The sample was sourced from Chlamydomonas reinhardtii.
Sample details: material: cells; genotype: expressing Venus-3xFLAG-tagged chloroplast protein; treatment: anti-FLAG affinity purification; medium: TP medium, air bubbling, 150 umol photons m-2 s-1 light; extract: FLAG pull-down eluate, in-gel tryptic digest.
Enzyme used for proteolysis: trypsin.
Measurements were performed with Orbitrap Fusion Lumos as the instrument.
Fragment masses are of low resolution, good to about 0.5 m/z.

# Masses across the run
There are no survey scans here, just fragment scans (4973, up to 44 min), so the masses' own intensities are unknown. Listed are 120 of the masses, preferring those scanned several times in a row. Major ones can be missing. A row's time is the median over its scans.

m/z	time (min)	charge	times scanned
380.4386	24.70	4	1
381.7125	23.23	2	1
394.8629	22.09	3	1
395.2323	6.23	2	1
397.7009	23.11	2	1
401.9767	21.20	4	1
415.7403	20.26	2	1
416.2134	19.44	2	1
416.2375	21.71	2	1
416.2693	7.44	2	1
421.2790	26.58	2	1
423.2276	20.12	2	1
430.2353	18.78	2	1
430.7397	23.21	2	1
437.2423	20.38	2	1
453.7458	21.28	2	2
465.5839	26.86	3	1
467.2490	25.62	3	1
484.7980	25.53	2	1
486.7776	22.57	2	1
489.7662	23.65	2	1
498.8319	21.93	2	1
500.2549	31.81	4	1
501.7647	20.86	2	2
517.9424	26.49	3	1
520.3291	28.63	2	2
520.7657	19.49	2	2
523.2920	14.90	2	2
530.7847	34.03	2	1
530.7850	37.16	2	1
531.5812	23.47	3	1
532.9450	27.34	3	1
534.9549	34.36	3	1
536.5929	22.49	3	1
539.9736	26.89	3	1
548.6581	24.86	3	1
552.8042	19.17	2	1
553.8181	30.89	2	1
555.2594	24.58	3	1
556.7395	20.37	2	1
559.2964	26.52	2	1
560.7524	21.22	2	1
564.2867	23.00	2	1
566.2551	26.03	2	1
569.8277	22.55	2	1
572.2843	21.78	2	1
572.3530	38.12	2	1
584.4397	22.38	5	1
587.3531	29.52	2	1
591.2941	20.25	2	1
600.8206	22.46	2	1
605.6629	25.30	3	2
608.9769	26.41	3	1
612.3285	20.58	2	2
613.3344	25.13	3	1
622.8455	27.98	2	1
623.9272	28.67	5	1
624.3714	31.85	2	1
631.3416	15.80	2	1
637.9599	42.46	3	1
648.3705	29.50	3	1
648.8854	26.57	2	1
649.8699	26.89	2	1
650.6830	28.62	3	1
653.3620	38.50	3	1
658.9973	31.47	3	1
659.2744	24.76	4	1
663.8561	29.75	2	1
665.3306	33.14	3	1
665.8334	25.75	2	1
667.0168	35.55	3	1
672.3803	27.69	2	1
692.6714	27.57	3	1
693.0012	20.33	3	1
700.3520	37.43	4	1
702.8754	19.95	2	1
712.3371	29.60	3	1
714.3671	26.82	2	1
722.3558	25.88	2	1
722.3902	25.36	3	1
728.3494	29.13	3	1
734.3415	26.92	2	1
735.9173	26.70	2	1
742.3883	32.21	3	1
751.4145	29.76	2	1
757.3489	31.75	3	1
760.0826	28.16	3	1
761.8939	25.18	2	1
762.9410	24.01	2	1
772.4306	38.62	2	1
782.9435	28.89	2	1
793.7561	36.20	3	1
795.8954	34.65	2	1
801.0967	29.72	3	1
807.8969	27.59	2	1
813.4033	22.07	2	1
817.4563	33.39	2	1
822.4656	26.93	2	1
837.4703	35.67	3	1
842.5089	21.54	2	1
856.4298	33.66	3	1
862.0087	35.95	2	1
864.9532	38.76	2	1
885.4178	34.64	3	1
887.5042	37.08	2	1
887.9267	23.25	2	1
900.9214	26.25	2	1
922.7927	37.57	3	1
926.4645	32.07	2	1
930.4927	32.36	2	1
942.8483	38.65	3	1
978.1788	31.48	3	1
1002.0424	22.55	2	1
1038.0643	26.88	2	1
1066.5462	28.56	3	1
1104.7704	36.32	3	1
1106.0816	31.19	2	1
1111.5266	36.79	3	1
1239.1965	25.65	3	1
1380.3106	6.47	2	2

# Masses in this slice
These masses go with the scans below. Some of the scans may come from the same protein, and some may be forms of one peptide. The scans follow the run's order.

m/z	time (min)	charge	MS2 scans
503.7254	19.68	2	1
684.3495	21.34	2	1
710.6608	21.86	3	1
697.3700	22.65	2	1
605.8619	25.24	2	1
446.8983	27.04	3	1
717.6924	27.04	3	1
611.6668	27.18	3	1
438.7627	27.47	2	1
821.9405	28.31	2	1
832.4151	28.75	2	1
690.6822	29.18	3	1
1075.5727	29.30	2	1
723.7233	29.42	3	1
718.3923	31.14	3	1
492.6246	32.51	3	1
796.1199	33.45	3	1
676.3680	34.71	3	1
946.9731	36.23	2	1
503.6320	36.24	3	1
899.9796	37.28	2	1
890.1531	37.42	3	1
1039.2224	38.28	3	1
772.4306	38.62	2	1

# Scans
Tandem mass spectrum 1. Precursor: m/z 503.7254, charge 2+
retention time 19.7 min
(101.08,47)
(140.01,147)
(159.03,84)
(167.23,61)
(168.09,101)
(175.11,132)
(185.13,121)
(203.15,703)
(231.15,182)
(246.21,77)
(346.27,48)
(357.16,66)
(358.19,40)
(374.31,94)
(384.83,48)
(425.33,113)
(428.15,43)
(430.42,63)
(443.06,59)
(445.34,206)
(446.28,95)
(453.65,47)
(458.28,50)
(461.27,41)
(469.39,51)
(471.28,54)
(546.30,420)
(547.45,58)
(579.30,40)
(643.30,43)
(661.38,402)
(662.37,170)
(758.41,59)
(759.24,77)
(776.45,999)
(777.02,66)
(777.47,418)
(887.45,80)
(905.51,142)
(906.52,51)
Fragment matches: 175.11 y1 +R | 246.21 y2 +A | 374.31 y3 +Q | 445.34 y4 +A | 546.30 y5 +T | 661.38 y6 +D | 776.45 y7 +D | 905.51 y8 +E | 231.15 b2 +TE | 346.27 b3 +D | 461.27 b4 +D | 357.16 y3-NH3 | 643.30 y6-H2O | 758.41 y7-H2O | 887.45 y8-H2O | 203.15 a2 | 547.45 y5 isotope | 662.37 y6 isotope | 906.52 y8 isotope
Suggested sequence: TEDDTAQAR
Confidence in the match: confident
Close rivals: none in contention
From: Uncharacterized protein (CHLRE_08g368500v5, A8J450)

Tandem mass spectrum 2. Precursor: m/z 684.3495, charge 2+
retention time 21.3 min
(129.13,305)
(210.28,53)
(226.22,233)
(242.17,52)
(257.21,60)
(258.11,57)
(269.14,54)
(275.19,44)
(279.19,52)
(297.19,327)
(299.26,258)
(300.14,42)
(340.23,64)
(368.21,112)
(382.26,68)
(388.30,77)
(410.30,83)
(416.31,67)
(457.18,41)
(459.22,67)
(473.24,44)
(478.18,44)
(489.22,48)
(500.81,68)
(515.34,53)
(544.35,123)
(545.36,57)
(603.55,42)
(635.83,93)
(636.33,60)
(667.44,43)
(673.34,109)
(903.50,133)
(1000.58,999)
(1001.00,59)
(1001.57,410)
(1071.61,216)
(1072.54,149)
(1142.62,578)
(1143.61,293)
Fragment matches: 416.31 y4 | 473.24 y5 +G | 544.35 y6 +A | 673.34 y7 +E | 903.50 y9 +TE | 1000.58 y10 +P | 500.81 y10++ | 1071.61 y11 +A | 1142.62 y12 +A | 635.83 y13++ +K | 226.22 b2 +PK | 297.19 b3 +A | 368.21 b4 +A | 279.19 b3-H2O | 269.14 a3 | 340.23 a4 | 667.44 a7 | 545.36 y6 isotope | 1072.54 y11 isotope | 1143.61 y12 isotope
Suggested sequence: PKAAPTEEAGPSGR
Confidence in the match: confident
Close rivals: none in contention
From: Uncharacterized protein (CHLRE_08g368500v5, A8J450)

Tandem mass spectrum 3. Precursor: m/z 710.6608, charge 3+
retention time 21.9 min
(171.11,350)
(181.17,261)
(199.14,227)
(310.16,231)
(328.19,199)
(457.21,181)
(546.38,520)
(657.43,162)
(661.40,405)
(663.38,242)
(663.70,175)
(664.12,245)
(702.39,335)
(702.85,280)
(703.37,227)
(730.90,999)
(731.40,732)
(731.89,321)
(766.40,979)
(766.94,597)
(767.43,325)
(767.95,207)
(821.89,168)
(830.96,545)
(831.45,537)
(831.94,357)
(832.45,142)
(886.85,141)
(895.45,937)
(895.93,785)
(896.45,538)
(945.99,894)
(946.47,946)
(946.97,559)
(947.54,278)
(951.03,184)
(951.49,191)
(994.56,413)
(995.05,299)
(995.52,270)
Fragment matches: 546.38 y5 | 661.40 y6 +D | 702.39 y13++ | 730.90 y14++ +G | 766.40 y15++ +A | 830.96 y16++ +E | 895.45 y17++ +E | 945.99 y18++ +T | 994.56 y19++ +P | 663.38 y19+++ | 821.89 y16-H2O++ | 886.85 y17-NH3++ or y17-H2O++
Suggested sequence: AAPTEEAGPSGRTEDDTAQAR
Confidence in the match: fairly confident
Close rivals: none in contention
From: Uncharacterized protein (CHLRE_08g368500v5, A8J450)

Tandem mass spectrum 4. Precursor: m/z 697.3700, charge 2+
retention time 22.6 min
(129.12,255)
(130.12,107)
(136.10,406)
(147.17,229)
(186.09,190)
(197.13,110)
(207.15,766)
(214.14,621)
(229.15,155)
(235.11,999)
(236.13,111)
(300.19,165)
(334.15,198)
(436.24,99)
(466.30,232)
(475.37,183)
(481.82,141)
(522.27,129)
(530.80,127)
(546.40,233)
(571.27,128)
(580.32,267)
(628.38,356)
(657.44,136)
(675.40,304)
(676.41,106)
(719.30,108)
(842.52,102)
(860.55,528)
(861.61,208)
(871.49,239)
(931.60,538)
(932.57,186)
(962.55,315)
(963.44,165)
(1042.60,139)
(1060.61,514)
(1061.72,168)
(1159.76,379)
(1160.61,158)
Fragment matches: 147.17 y1 +K | 475.37 y5 | 546.40 y6 +A | 675.40 y7 +E | 860.55 y9 +GK | 931.60 y10 +A | 466.30 y10++ | 1060.61 y11 +E | 530.80 y11++ | 1159.76 y12 +V | 580.32 y12++ | 235.11 b2 +AY | 334.15 b3 +V | 719.30 b7 | 129.12 y1-H2O | 657.44 y7-H2O | 842.52 y9-H2O | 1042.60 y11-H2O | 207.15 a2 | 136.10 imm Y | 676.41 y7 isotope | 861.61 y9 isotope | 932.57 y10 isotope | 1061.72 y11 isotope | 1160.61 y12 isotope
Suggested sequence: AYVEAGKEAGGTLK
Confidence in the match: confident
Close rivals: none in contention
From: SMP-LTD domain-containing protein (CHLRE_01g044600v5, A0A2K3E7M7)

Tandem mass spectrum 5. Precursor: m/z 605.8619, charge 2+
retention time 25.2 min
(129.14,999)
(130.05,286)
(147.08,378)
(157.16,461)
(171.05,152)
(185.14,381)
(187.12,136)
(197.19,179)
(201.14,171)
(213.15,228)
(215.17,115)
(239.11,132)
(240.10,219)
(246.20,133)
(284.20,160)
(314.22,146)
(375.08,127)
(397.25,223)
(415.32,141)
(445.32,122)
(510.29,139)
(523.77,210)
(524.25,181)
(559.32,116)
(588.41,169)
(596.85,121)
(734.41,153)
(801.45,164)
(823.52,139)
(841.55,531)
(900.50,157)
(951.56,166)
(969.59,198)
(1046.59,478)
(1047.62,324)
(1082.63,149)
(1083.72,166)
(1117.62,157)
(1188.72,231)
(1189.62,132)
Fragment matches: 147.08 y1 +K | 445.32 y4 +GLK | 841.55 y8 | 1082.63 y10 +QL | 823.52 b8 | 129.14 y1-H2O | 239.11 b2-H2O | 240.10 b2-NH3 | 1046.59 b10-H2O | 596.85 parent-H2O++ | 1047.62 b10-H2O isotope
Suggested sequence: QQLPLADGLKK
Confidence in the match: confident
Close rivals: none in contention
From: Uncharacterized protein (CHLRE_16g656250v5, A8J8G5)

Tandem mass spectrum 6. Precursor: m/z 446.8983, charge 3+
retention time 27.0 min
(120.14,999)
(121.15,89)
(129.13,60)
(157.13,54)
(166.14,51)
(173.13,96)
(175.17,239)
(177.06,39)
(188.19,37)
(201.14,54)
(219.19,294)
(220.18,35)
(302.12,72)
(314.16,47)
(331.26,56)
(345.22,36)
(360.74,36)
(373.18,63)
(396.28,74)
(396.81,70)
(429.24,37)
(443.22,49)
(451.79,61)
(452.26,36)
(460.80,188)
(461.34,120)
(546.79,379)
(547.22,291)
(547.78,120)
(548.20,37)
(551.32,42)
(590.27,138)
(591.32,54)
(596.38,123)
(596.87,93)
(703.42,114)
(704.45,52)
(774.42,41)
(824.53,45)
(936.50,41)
Fragment matches: 175.17 y1 +R | 331.26 y2 +R | 166.14 y2++ | 360.74 y5++ +LFE | 396.28 y6++ +A | 460.80 y7++ +E | 546.79 y9++ +GD | 596.38 y10++ +V | 157.13 y1-H2O | 314.16 y2-NH3 | 443.22 y3-NH3 | 590.27 y4-NH3 | 703.42 y5-NH3 | 774.42 y6-NH3 | 451.79 y7-H2O++ | 219.19 a2 | 120.14 imm F | 591.32 y4-NH3 isotope | 704.45 y5-NH3 isotope
Suggested sequence: FVGDEALFERR
Confidence in the match: confident
Close rivals: none in contention
From: RNA helicase (Mut6, Q9FPR8)

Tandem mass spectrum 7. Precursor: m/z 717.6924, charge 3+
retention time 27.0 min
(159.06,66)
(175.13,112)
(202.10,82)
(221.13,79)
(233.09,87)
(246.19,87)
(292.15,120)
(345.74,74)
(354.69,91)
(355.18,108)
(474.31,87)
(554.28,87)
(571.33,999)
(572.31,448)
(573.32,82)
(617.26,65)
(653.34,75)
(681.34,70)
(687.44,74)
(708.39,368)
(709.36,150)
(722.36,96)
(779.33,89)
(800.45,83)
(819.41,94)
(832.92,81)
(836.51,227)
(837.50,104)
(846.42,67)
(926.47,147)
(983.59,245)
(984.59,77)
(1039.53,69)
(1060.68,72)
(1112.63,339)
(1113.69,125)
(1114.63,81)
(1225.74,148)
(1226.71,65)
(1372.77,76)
Fragment matches: 175.13 y1 +R | 246.19 y2 +A | 474.31 y4 +EV | 571.33 y5 +P | 836.51 y7 +QH | 983.59 y8 +F | 1112.63 y9 +E | 1225.74 y10 +I | 1372.77 y11 +F | 159.06 b2 +TG | 779.33 b8 | 926.47 b9 +F | 1039.53 b10 +I | 819.41 y7-NH3 | 354.69 b7++ or y6++ | 708.39 y6 or b7 | 722.36 b13++ or y12++ | 572.31 y5 isotope | 837.50 y7 isotope | 984.59 y8 isotope | 1113.69 y9 isotope | 1226.71 y10 isotope
Suggested sequence: TGNSKGYAFIEFQHPEVAR
Confidence in the match: confident
Close rivals: none in contention
From: Uncharacterized protein (CHLRE_08g368500v5, A8J450)

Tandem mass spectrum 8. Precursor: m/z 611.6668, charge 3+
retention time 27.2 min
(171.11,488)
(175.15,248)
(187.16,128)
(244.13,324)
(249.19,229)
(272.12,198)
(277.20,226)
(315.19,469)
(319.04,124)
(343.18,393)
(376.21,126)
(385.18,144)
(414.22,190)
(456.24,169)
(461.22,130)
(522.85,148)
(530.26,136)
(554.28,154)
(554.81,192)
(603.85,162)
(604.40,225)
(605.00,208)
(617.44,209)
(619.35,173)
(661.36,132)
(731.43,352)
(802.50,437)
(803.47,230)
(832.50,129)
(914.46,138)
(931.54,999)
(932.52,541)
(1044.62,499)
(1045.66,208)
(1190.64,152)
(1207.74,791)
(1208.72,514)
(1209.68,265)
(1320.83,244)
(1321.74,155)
Fragment matches: 175.15 y1 +R | 530.26 y5 | 617.44 y6 +S | 731.43 y7 +N | 802.50 y8 +A | 931.54 y9 +E | 1044.62 y10 +I | 522.85 y10++ | 1207.74 y11 +Y | 604.40 y11++ | 1320.83 y12 +I | 661.36 y12++ | 171.11 b2 +VA | 414.22 b5 +AGD | 456.24 y4-NH3 | 914.46 y9-NH3 | 1190.64 y11-NH3 | 803.47 y8 isotope | 932.52 y9 isotope | 1045.66 y10 isotope | 1208.72 y11 isotope | 1321.74 y12 isotope
Suggested sequence: VAAGDVIYIEANSGAVKR
Confidence in the match: confident
Close rivals: none in contention
From: RuvB-like helicase (CHLRE_09g414050v5, A8J4W8)

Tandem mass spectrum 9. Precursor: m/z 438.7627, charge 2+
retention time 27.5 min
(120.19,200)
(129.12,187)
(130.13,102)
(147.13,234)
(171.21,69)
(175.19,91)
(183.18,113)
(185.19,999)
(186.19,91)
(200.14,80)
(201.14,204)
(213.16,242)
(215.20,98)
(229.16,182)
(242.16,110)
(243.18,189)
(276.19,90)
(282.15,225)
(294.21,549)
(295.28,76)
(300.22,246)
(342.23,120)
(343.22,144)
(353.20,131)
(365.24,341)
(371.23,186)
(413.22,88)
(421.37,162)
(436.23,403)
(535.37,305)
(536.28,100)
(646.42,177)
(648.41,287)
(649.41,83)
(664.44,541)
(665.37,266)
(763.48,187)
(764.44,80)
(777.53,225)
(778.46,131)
Fragment matches: 147.13 y1 +K | 294.21 y2 +F | 365.24 y3 +A | 436.23 y4 +A | 535.37 y5 +V | 664.44 y6 +E | 777.53 y7 +L | 213.16 b2 +VL | 342.23 b3 +E | 129.12 y1-H2O | 276.19 y2-H2O | 646.42 y6-H2O | 185.19 a2 | 120.19 imm F | 536.28 y5 isotope | 665.37 y6 isotope | 778.46 y7 isotope
Suggested sequence: VLEVAAFK
Confidence in the match: confident
Close rivals: none in contention
From: Uncharacterized protein (CHLRE_12g509750v5, A8IKI9)

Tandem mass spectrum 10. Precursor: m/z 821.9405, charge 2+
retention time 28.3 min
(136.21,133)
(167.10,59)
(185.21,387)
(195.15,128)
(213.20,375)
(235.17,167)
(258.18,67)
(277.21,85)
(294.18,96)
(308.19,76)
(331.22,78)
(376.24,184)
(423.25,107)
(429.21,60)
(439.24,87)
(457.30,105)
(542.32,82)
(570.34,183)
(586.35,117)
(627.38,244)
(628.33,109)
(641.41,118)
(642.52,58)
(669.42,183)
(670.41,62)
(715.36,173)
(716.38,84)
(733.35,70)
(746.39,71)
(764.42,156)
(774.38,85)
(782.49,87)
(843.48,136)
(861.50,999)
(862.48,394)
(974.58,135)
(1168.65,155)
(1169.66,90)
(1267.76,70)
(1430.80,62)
Fragment matches: 423.25 y3 +FEK | 570.34 y4 +F | 627.38 y5 +G | 764.42 y6 +H | 861.50 y7 +P | 974.58 y8 +I | 1168.65 y10 +GH | 1267.76 y11 +V | 1430.80 y12 +Y | 213.20 b2 +VI | 376.24 b3 +Y | 669.42 b6 +VGH | 782.49 b7 +I | 258.18 y2-H2O | 746.39 y6-H2O | 843.48 y7-H2O | 195.15 b2-H2O | 457.30 b4-H2O | 185.21 a2 | 641.41 a6 | 136.21 imm Y | 628.33 y5 isotope | 670.41 b6 isotope | 862.48 y7 isotope | 1169.66 y10 isotope
Suggested sequence: VIYVGHIPHGFFEK
Confidence in the match: confident
Close rivals: none in contention
From: Uncharacterized protein (CHLRE_08g368500v5, A8J450)

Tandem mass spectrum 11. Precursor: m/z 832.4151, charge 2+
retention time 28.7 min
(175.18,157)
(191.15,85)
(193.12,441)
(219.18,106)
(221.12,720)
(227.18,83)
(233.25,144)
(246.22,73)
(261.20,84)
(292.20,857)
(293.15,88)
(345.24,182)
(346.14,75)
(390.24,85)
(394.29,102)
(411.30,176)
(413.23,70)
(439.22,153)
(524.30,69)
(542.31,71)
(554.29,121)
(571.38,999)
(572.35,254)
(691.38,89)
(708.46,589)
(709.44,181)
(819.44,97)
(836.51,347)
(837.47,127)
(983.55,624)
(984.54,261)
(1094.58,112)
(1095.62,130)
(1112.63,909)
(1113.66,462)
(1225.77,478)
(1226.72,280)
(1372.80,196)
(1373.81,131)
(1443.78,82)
Relative to scan 7, this peptide measures about 487.24 Da lighter. Shared peaks include scan 7's y1, y2, y5, y7, y8, y9, y10 and y11. Moved by the same mass: that scan's b8 to 292.20 (b3 here), b9 to 439.22 (b4 here).
Fragment matches: 175.18 y1 +R | 246.22 y2 +A | 345.24 y3 +V | 571.38 y5 +PE | 708.46 y6 +H | 836.51 y7 +Q | 983.55 y8 +F | 1112.63 y9 +E | 1225.77 y10 +I | 1372.80 y11 +F | 1443.78 y12 +A | 221.12 b2 +GY | 292.20 b3 +A | 439.22 b4 +F | 554.29 y5-NH3 | 691.38 y6-NH3 | 819.44 y7-NH3 | 1094.58 y9-H2O | 1095.62 y9-NH3 | 193.12 a2 | 411.30 a4 | 524.30 a5 | 572.35 y5 isotope | 709.44 y6 isotope | 837.47 y7 isotope | 984.54 y8 isotope | 1113.66 y9 isotope | 1226.72 y10 isotope | 1373.81 y11 isotope
Suggested sequence: GYAFIEFQHPEVAR
Confidence in the match: confident
Close rivals: none in contention
From: Uncharacterized protein (CHLRE_08g368500v5, A8J450)

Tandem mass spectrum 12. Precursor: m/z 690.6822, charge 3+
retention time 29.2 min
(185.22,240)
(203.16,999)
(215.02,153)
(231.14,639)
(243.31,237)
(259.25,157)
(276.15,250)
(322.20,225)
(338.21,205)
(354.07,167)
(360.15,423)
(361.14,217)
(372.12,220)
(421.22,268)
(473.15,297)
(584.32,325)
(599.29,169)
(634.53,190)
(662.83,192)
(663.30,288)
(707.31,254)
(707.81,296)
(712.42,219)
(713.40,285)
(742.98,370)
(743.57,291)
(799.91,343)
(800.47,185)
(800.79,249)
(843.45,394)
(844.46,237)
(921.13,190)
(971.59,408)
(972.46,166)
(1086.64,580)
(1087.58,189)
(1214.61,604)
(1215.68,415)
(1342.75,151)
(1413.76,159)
Fragment matches: 322.20 y2 +FR | 421.22 y3 +V | 584.32 y4 +Y | 712.42 y5 +Q | 843.45 y6 +M | 971.59 y7 +K | 1086.64 y8 +D | 1214.61 y9 +Q | 1342.75 y10 +Q | 1413.76 y11 +A | 707.81 y11++ | 742.98 y12++ +A | 799.91 y13++ +L | 231.14 b2 +TE | 360.15 b3 +E | 473.15 b4 +L | 662.83 y10-H2O++ | 203.16 a2 | 599.29 y9-NH3++ or y9-H2O++ | 844.46 y6 isotope | 972.46 y7 isotope | 1087.58 y8 isotope | 1215.68 y9 isotope
Suggested sequence: TEELLAAQQDKMQYVFR
Confidence in the match: confident
Close rivals: none in contention
From: CoA carboxyltransferase N-terminal domain-containing protein (CHLRE_12g484000v5, A0A2K3D1L8)

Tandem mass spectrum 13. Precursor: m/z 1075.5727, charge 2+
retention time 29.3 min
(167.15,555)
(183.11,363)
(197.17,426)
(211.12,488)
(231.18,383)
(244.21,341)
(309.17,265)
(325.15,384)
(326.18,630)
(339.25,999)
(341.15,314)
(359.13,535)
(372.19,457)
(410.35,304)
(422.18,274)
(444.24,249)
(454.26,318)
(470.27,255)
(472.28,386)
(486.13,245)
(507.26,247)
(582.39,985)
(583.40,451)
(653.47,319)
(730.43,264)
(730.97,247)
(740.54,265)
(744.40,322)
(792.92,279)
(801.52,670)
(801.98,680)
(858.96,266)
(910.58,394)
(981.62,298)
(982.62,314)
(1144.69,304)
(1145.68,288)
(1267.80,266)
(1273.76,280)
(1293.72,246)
Fragment matches: 244.21 y2 +PK | 372.19 y3 +K | 582.39 y5 +PI | 653.47 y6 +A | 740.54 y7 +S | 910.58 y9 +GL | 981.62 y10 +A | 1144.69 y11 +Y | 1273.76 y12 +E | 472.28 b5 | 197.17 b2-H2O | 326.18 b3-H2O | 454.26 b5-H2O | 444.24 a5 | 583.40 y5 isotope
Suggested sequence: ITEAGIEYEYAGLSAPIKPK
Confidence in the match: confident
Close rivals: none in contention
From: Uncharacterized protein (CHLRE_08g368500v5, A8J450)

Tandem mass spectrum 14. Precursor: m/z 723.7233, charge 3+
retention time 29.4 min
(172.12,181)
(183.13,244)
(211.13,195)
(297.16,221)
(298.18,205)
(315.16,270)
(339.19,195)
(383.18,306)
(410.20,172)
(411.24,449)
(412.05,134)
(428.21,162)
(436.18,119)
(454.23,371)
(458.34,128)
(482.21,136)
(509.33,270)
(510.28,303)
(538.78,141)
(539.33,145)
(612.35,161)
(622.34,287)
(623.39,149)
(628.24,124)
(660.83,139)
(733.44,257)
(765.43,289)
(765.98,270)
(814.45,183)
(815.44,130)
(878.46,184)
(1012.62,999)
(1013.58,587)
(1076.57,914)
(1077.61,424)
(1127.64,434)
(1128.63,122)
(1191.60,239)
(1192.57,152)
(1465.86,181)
Fragment matches: 458.34 y4 | 878.46 y8 | 1076.57 y10 +PT | 1191.60 y11 +D | 660.83 y12++ +K | 765.43 y14++ +PL | 315.16 b3 +QAD | 428.21 b4 +I | 183.13 b2-NH3 | 297.16 b3-H2O | 410.20 b4-H2O | 411.24 b4-NH3 | 509.33 b5-H2O | 510.28 b5-NH3 | 622.34 b6-H2O | 172.12 a2 | 612.35 a6 | 412.05 b4-NH3 isotope | 1077.61 y10 isotope | 1192.57 y11 isotope
Suggested sequence: QADIVLPLKDPTSDM[+15.9949]AVIAR
Confidence in the match: fairly confident
Close rivals: none in contention
From: RNA helicase (Mut6, Q9FPR8)

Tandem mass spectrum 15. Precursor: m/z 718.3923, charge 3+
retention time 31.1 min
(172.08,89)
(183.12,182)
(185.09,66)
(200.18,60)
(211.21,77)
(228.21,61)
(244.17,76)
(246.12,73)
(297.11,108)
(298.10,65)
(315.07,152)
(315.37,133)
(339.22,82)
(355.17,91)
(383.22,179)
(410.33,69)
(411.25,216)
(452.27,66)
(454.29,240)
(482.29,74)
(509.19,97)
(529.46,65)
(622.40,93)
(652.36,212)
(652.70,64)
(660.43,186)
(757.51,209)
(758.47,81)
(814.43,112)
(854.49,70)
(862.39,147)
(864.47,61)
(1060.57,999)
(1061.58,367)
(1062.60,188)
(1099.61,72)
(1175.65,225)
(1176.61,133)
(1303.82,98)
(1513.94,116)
Relative to scan 14, the neutral mass is about 15.99 Da lighter. Shared peaks include that scan's b3. Shifted by that mass, divided by the ion's charge: scan 14's y8 to 862.39, y10 to 1060.57, y11 to 1175.65, y12++ to 652.70.
Fragment matches: 246.12 y2 +AR | 529.46 y5 +AVI | 660.43 y6 +M | 862.39 y8 +SD | 482.29 y9++ +T | 1060.57 y10 +P | 1175.65 y11 +D | 1303.82 y12 +K | 652.70 y12++ | 1513.94 y14 +PL | 814.43 y15++ +L | 200.18 b2 +QA | 315.07 b3 +D | 228.21 y2-H2O | 854.49 y16-H2O++ | 183.12 b2-NH3 | 297.11 b3-H2O | 410.33 b4-H2O | 411.25 b4-NH3 | 509.19 b5-H2O | 622.40 b6-H2O | 172.08 a2 | 757.51 y14++ or y7-H2O | 1061.58 y10 isotope | 1176.61 y11 isotope
Suggested sequence: QADIVLPLKDPTSDMAVIAR
Confidence in the match: confident
Close rivals: none in contention
From: RNA helicase (Mut6, Q9FPR8)

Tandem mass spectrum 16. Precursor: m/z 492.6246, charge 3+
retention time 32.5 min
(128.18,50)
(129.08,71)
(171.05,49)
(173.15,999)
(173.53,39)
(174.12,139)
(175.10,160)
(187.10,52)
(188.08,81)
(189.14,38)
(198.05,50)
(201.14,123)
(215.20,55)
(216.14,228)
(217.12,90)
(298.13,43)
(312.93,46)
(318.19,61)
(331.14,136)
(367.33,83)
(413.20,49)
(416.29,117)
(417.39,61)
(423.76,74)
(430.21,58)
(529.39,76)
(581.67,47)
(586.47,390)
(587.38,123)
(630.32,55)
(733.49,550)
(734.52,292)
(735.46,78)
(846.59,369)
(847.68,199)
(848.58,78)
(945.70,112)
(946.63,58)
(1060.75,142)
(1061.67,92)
Fragment matches: 175.10 y1 +R | 529.39 y4 +ILK | 586.47 y5 +G | 733.49 y6 +F | 367.33 y6++ | 846.59 y7 +L | 423.76 y7++ | 945.70 y8 +V | 1060.75 y9 +D | 581.67 y10++ +T | 201.14 b2 +SL | 630.32 b6 | 298.13 b3-NH3 | 173.15 a2 | 416.29 y3 or b4 | 734.52 y6 isotope | 847.68 y7 isotope | 946.63 y8 isotope | 1061.67 y9 isotope
Suggested sequence: SLNTDVLFGILKR
Confidence in the match: confident
Close rivals: none in contention
From: RNA helicase (Mut6, Q9FPR8)

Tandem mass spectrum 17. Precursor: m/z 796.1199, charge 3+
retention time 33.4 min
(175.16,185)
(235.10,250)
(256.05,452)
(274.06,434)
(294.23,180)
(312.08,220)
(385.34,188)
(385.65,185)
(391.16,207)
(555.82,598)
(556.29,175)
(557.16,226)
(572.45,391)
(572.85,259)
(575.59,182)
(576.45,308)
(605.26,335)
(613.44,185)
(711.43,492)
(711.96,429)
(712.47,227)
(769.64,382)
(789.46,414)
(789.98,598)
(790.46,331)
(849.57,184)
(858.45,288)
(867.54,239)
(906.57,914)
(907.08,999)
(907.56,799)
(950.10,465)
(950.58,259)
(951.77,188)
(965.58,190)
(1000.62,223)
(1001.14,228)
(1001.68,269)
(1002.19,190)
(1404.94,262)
Fragment matches: 175.16 y1 +R | 613.44 y5 | 769.64 y6 +R | 385.34 y6++ | 555.82 y9++ +LLD | 711.43 y12++ +PVD | 789.98 y14++ +GV | 858.45 y15++ +H | 906.57 y16++ +P | 950.10 y17++ +S | 1000.62 y18++ +T | 274.06 b3 +GTD | 965.58 b10 | 867.54 y7-NH3 | 1404.94 y12-NH3 | 256.05 b3-H2O | 557.16 b6-H2O | 572.45 y15+++ or b12-H2O++
Suggested sequence: GTDITSPHGVPVDLLDRLVIIR
Confidence in the match: confident
Close rivals: none in contention
From: RuvB-like helicase (CHLRE_09g414050v5, A8J4W8)

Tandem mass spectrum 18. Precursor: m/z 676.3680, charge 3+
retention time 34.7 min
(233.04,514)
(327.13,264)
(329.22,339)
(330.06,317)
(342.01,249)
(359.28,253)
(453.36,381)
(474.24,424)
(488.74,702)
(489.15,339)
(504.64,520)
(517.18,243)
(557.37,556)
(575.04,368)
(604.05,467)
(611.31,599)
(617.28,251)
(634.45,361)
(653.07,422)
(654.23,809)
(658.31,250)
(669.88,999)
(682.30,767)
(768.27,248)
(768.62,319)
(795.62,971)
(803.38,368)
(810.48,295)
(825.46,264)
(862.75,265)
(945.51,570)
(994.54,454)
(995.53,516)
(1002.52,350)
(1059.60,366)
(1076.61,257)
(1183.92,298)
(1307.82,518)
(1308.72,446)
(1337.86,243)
Fragment matches: 474.24 y4 | 611.31 y5 +H | 682.30 y6 +A | 342.01 y6++ | 795.62 y7 +I | 994.54 y9 +QA | 604.05 y11++ +LV | 1307.82 y12 +T | 654.23 y12++ | 517.18 b10++ | 617.28 b12++ +QA | 327.13 y3-H2O | 1076.61 y10-NH3 | 359.28 y10-H2O+++ | 233.04 b2-H2O | 803.38 b8-H2O | 768.27 y15++ or b15-H2O++ | 1308.72 y12 isotope
Suggested sequence: YSLEGGLTLVQAIAHEGLR
Confidence in the match: fairly confident
Close rivals: none in contention
From: Cytoplasmic dynein 2 heavy chain 1 (DHC1B, Q9SMH5)

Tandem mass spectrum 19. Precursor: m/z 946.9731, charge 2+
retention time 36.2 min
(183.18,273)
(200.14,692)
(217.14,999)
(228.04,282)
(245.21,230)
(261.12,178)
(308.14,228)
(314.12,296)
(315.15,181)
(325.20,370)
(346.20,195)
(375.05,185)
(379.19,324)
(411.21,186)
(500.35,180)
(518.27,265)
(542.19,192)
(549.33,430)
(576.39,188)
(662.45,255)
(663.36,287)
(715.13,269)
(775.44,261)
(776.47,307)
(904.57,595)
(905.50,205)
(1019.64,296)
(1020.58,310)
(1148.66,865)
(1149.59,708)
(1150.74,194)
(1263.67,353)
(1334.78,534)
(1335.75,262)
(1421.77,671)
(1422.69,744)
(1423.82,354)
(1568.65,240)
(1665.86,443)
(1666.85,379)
Fragment matches: 379.19 y3 +FGR | 549.33 y5 +AV | 662.45 y6 +L | 775.44 y7 +L | 904.57 y8 +E | 1019.64 y9 +D | 1148.66 y10 +E | 1263.67 y11 +D | 1334.78 y12 +A | 1421.77 y13 +S | 1568.65 y14 +F | 1665.86 y15 +P | 228.04 b2 +NL | 325.20 b3 +P | 308.14 b3-NH3 | 542.19 b5-NH3 | 200.14 a2 | 905.50 y8 isotope | 1149.59 y10 isotope | 1335.75 y12 isotope | 1422.69 y13 isotope | 1666.85 y15 isotope
Suggested sequence: NLPFSADEDELLAVFGR
Confidence in the match: confident
Close rivals: none in contention
From: RRM domain-containing protein (CHLRE_16g685200v5, A0A2K3CUS5)

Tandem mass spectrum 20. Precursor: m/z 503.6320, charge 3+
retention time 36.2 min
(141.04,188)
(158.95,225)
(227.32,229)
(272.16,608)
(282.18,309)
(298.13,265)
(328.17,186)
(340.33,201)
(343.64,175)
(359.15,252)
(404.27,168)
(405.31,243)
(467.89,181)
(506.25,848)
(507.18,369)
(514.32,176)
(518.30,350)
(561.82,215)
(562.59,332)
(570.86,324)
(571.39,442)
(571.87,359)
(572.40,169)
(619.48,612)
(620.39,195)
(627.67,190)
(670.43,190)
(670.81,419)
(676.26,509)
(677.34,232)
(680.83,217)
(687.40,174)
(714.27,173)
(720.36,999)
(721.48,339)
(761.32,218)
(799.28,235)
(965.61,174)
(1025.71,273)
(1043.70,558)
Fragment matches: 359.15 y3 +SPR | 506.25 y4 +F | 720.36 y6 +TL | 1043.70 y9 +PLL | 570.86 y10++ +P | 158.95 b2 +TG | 282.18 b6++ | 561.82 y10-H2O++ | 141.04 b2-H2O | 272.16 y2 or b3 | 676.26 y12++ or b7 | 507.18 y4 isotope | 721.48 y6 isotope
Suggested sequence: TGLPPPLLTLFSPR
Confidence in the match: confident
Close rivals: none in contention
From: Uncharacterized protein (CHLRE_16g656250v5, A8J8G5)

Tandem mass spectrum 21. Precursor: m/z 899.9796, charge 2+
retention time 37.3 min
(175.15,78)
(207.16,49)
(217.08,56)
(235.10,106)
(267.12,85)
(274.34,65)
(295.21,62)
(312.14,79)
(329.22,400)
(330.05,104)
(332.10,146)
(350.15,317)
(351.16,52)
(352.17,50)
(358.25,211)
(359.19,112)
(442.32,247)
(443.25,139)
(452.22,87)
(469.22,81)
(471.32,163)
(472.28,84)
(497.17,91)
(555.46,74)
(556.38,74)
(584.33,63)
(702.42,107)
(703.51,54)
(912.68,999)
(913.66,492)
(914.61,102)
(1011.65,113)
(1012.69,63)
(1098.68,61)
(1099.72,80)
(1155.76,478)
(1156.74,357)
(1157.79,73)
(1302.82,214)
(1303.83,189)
Fragment matches: 175.15 y1 +R | 329.22 y3 +PG | 442.32 y4 +I | 555.46 y5 +I | 702.42 y6 +F | 912.68 y8 +PI | 1011.65 y9 +V | 1098.68 y10 +S | 1155.76 y11 +G | 1302.82 y12 +F | 235.10 b2 +FS | 350.15 b3 +D | 497.17 b4 +F | 312.14 y3-NH3 | 217.08 b2-H2O | 332.10 b3-H2O | 207.16 a2 | 469.22 a4 | 351.16 b3 isotope | 703.51 y6 isotope | 913.66 y8 isotope | 1012.69 y9 isotope | 1156.74 y11 isotope | 1303.83 y12 isotope
Suggested sequence: FSDFFGSVPIFIIPGR
Confidence in the match: confident
Close rivals: none in contention
From: RNA helicase (Mut6, Q9FPR8)

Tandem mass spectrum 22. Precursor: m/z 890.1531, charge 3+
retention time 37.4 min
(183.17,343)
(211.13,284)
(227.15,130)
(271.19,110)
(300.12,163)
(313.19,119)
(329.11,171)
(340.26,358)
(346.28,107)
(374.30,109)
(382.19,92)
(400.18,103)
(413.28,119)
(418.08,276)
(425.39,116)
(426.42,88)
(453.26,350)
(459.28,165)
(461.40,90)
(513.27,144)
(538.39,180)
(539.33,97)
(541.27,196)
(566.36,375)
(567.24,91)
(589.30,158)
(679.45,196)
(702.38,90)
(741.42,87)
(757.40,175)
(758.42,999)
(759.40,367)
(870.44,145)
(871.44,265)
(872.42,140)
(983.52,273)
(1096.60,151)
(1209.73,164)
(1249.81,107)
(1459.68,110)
Fragment matches: 346.28 y3 +QAK | 459.28 y4 +L | 758.42 y7 +PSD | 871.44 y8 +L | 1249.81 y11 +YSQ | 1459.68 y13 +PI | 418.08 b5 | 757.40 b8 +IPE | 870.44 b9 +L | 983.52 b10 +L | 1096.60 b11 +I | 1209.73 b12 +L | 329.11 y3-NH3 | 741.42 y7-NH3 | 271.19 b4-H2O | 400.18 b5-H2O | 513.27 b6-H2O | 759.40 y7 isotope | 872.42 y8 isotope
Suggested sequence: SGGSEIPELLILPIYSQLPSDLQAK
Confidence in the match: fairly confident
Close rivals: none in contention
From: RNA helicase (Mut6, Q9FPR8)

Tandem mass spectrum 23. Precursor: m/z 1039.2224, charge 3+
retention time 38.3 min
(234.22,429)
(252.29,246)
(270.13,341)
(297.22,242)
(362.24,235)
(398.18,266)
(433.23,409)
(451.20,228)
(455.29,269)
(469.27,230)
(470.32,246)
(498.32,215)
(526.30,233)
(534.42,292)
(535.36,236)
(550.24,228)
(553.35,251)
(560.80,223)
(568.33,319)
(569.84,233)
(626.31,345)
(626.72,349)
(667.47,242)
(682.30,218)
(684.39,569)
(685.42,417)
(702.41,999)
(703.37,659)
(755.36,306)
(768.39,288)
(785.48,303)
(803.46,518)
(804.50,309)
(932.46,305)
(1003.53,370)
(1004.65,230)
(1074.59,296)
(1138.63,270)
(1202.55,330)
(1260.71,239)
Fragment matches: 234.22 y2 +SK | 362.24 y4 +GA | 433.23 y5 +A | 534.42 y6 +T | 702.41 y8 +PA | 803.46 y9 +T | 932.46 y10 +E | 1003.53 y11 +A | 1074.59 y12 +A | 1202.55 y14 +GA | 785.48 y9-H2O | 568.33 b6-H2O | 667.47 b7-H2O | 1138.63 b12-H2O | 804.50 y9 isotope | 1004.65 y11 isotope
Suggested sequence: VASINTVSPISSLVLFVEGGAAAETPATAGASK
Confidence in the match: fairly confident
Close rivals: none in contention
From: Uncharacterized protein (CHLRE_12g509750v5, A8IKI9)

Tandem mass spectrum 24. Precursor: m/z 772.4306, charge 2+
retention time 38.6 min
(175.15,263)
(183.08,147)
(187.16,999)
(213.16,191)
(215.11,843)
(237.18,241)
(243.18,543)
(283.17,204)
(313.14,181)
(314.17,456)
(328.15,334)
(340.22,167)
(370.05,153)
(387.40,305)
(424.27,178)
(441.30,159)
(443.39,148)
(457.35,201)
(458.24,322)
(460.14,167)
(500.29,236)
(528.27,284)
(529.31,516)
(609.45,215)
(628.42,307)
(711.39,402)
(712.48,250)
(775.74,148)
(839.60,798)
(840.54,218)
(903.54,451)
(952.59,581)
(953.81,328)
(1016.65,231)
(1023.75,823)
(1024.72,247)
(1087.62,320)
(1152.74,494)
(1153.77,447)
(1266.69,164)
Fragment matches: 175.15 y1 +R | 387.40 y3 +LV | 458.24 y4 +A | 529.31 y5 +A | 628.42 y6 +V | 903.54 y8 +QM[+15.9949] | 1016.65 y9 +I | 1087.62 y10 +A | 215.11 b2 +DV | 328.15 b3 +L | 457.35 b4 +E | 528.27 b5 +A | 441.30 y4-NH3 | 187.16 a2 | 500.29 a5
Suggested sequence: DVLEAIQM[+15.9949]VAALVR
Confidence in the match: confident
Close rivals: none in contention
From: K Homology domain-containing protein (CHLRE_17g707400v5, A0A2K3CPC9)

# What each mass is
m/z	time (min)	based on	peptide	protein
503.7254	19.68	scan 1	TEDDTAQAR	Uncharacterized protein (A8J450)
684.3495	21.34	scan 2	PKAAPTEEAGPSGR	Uncharacterized protein (A8J450)
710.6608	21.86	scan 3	AAPTEEAGPSGRTEDDTAQAR	Uncharacterized protein (A8J450)
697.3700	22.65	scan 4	AYVEAGKEAGGTLK	SMP-LTD domain-containing protein (A0A2K3E7M7)
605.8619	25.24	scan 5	QQLPLADGLKK	Uncharacterized protein (A8J8G5)
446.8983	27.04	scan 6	FVGDEALFERR	Mut6
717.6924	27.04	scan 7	TGNSKGYAFIEFQHPEVAR	Uncharacterized protein (A8J450)
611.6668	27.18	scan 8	VAAGDVIYIEANSGAVKR	RuvB-like helicase (A8J4W8)
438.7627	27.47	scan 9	VLEVAAFK	Uncharacterized protein (A8IKI9)
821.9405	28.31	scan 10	VIYVGHIPHGFFEK	Uncharacterized protein (A8J450)
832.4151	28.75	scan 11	GYAFIEFQHPEVAR	Uncharacterized protein (A8J450)
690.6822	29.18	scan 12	TEELLAAQQDKMQYVFR	CoA carboxyltransferase N-terminal domain-containing protein (A0A2K3D1L8)
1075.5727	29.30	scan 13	ITEAGIEYEYAGLSAPIKPK	Uncharacterized protein (A8J450)
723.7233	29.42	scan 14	QADIVLPLKDPTSDM[+15.9949]AVIAR	Mut6
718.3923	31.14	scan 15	QADIVLPLKDPTSDMAVIAR	Mut6
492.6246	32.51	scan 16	SLNTDVLFGILKR	Mut6
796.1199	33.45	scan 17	GTDITSPHGVPVDLLDRLVIIR	RuvB-like helicase (A8J4W8)
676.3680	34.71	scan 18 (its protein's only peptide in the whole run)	YSLEGGLTLVQAIAHEGLR	DHC1B (rests on one peptide)
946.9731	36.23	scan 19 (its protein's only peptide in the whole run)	NLPFSADEDELLAVFGR	RRM domain-containing protein (A0A2K3CUS5) (rests on one peptide)
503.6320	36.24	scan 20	TGLPPPLLTLFSPR	Uncharacterized protein (A8J8G5)
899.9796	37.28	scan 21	FSDFFGSVPIFIIPGR	Mut6
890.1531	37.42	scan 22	SGGSEIPELLILPIYSQLPSDLQAK	Mut6
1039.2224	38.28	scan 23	VASINTVSPISSLVLFVEGGAAAETPATAGASK	Uncharacterized protein (A8IKI9)
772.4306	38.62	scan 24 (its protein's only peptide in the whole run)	DVLEAIQM[+15.9949]VAALVR	K Homology domain-containing protein (A0A2K3CPC9) (rests on one peptide)

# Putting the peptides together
- Scans 1, 2, 3, 7, 10, 11 and 13: 7 peptides of Uncharacterized protein (CHLRE_08g368500v5, A8J450). These scans cover residues 2-38, 61-79 and 157-176 of its 181 residues.
- Scans 5 and 20: 2 peptides of Uncharacterized protein (CHLRE_16g656250v5, A8J8G5). These scans cover residues 31-55 of its 394 residues.
- Scans 6, 14, 15, 16, 21 and 22: 5 peptides of RNA helicase (Mut6, Q9FPR8). These scans cover residues 521-531, 613-632, 856-868, 890-905 and 967-991 of its 1432 residues.
- Scans 8 and 17: 2 peptides of RuvB-like helicase (CHLRE_09g414050v5, A8J4W8). These scans cover residues 185-202 and 340-361 of its 455 residues.
- Scans 9 and 23: 2 peptides of Uncharacterized protein (CHLRE_12g509750v5, A8IKI9). These scans cover residues 86-126 of its 485 residues.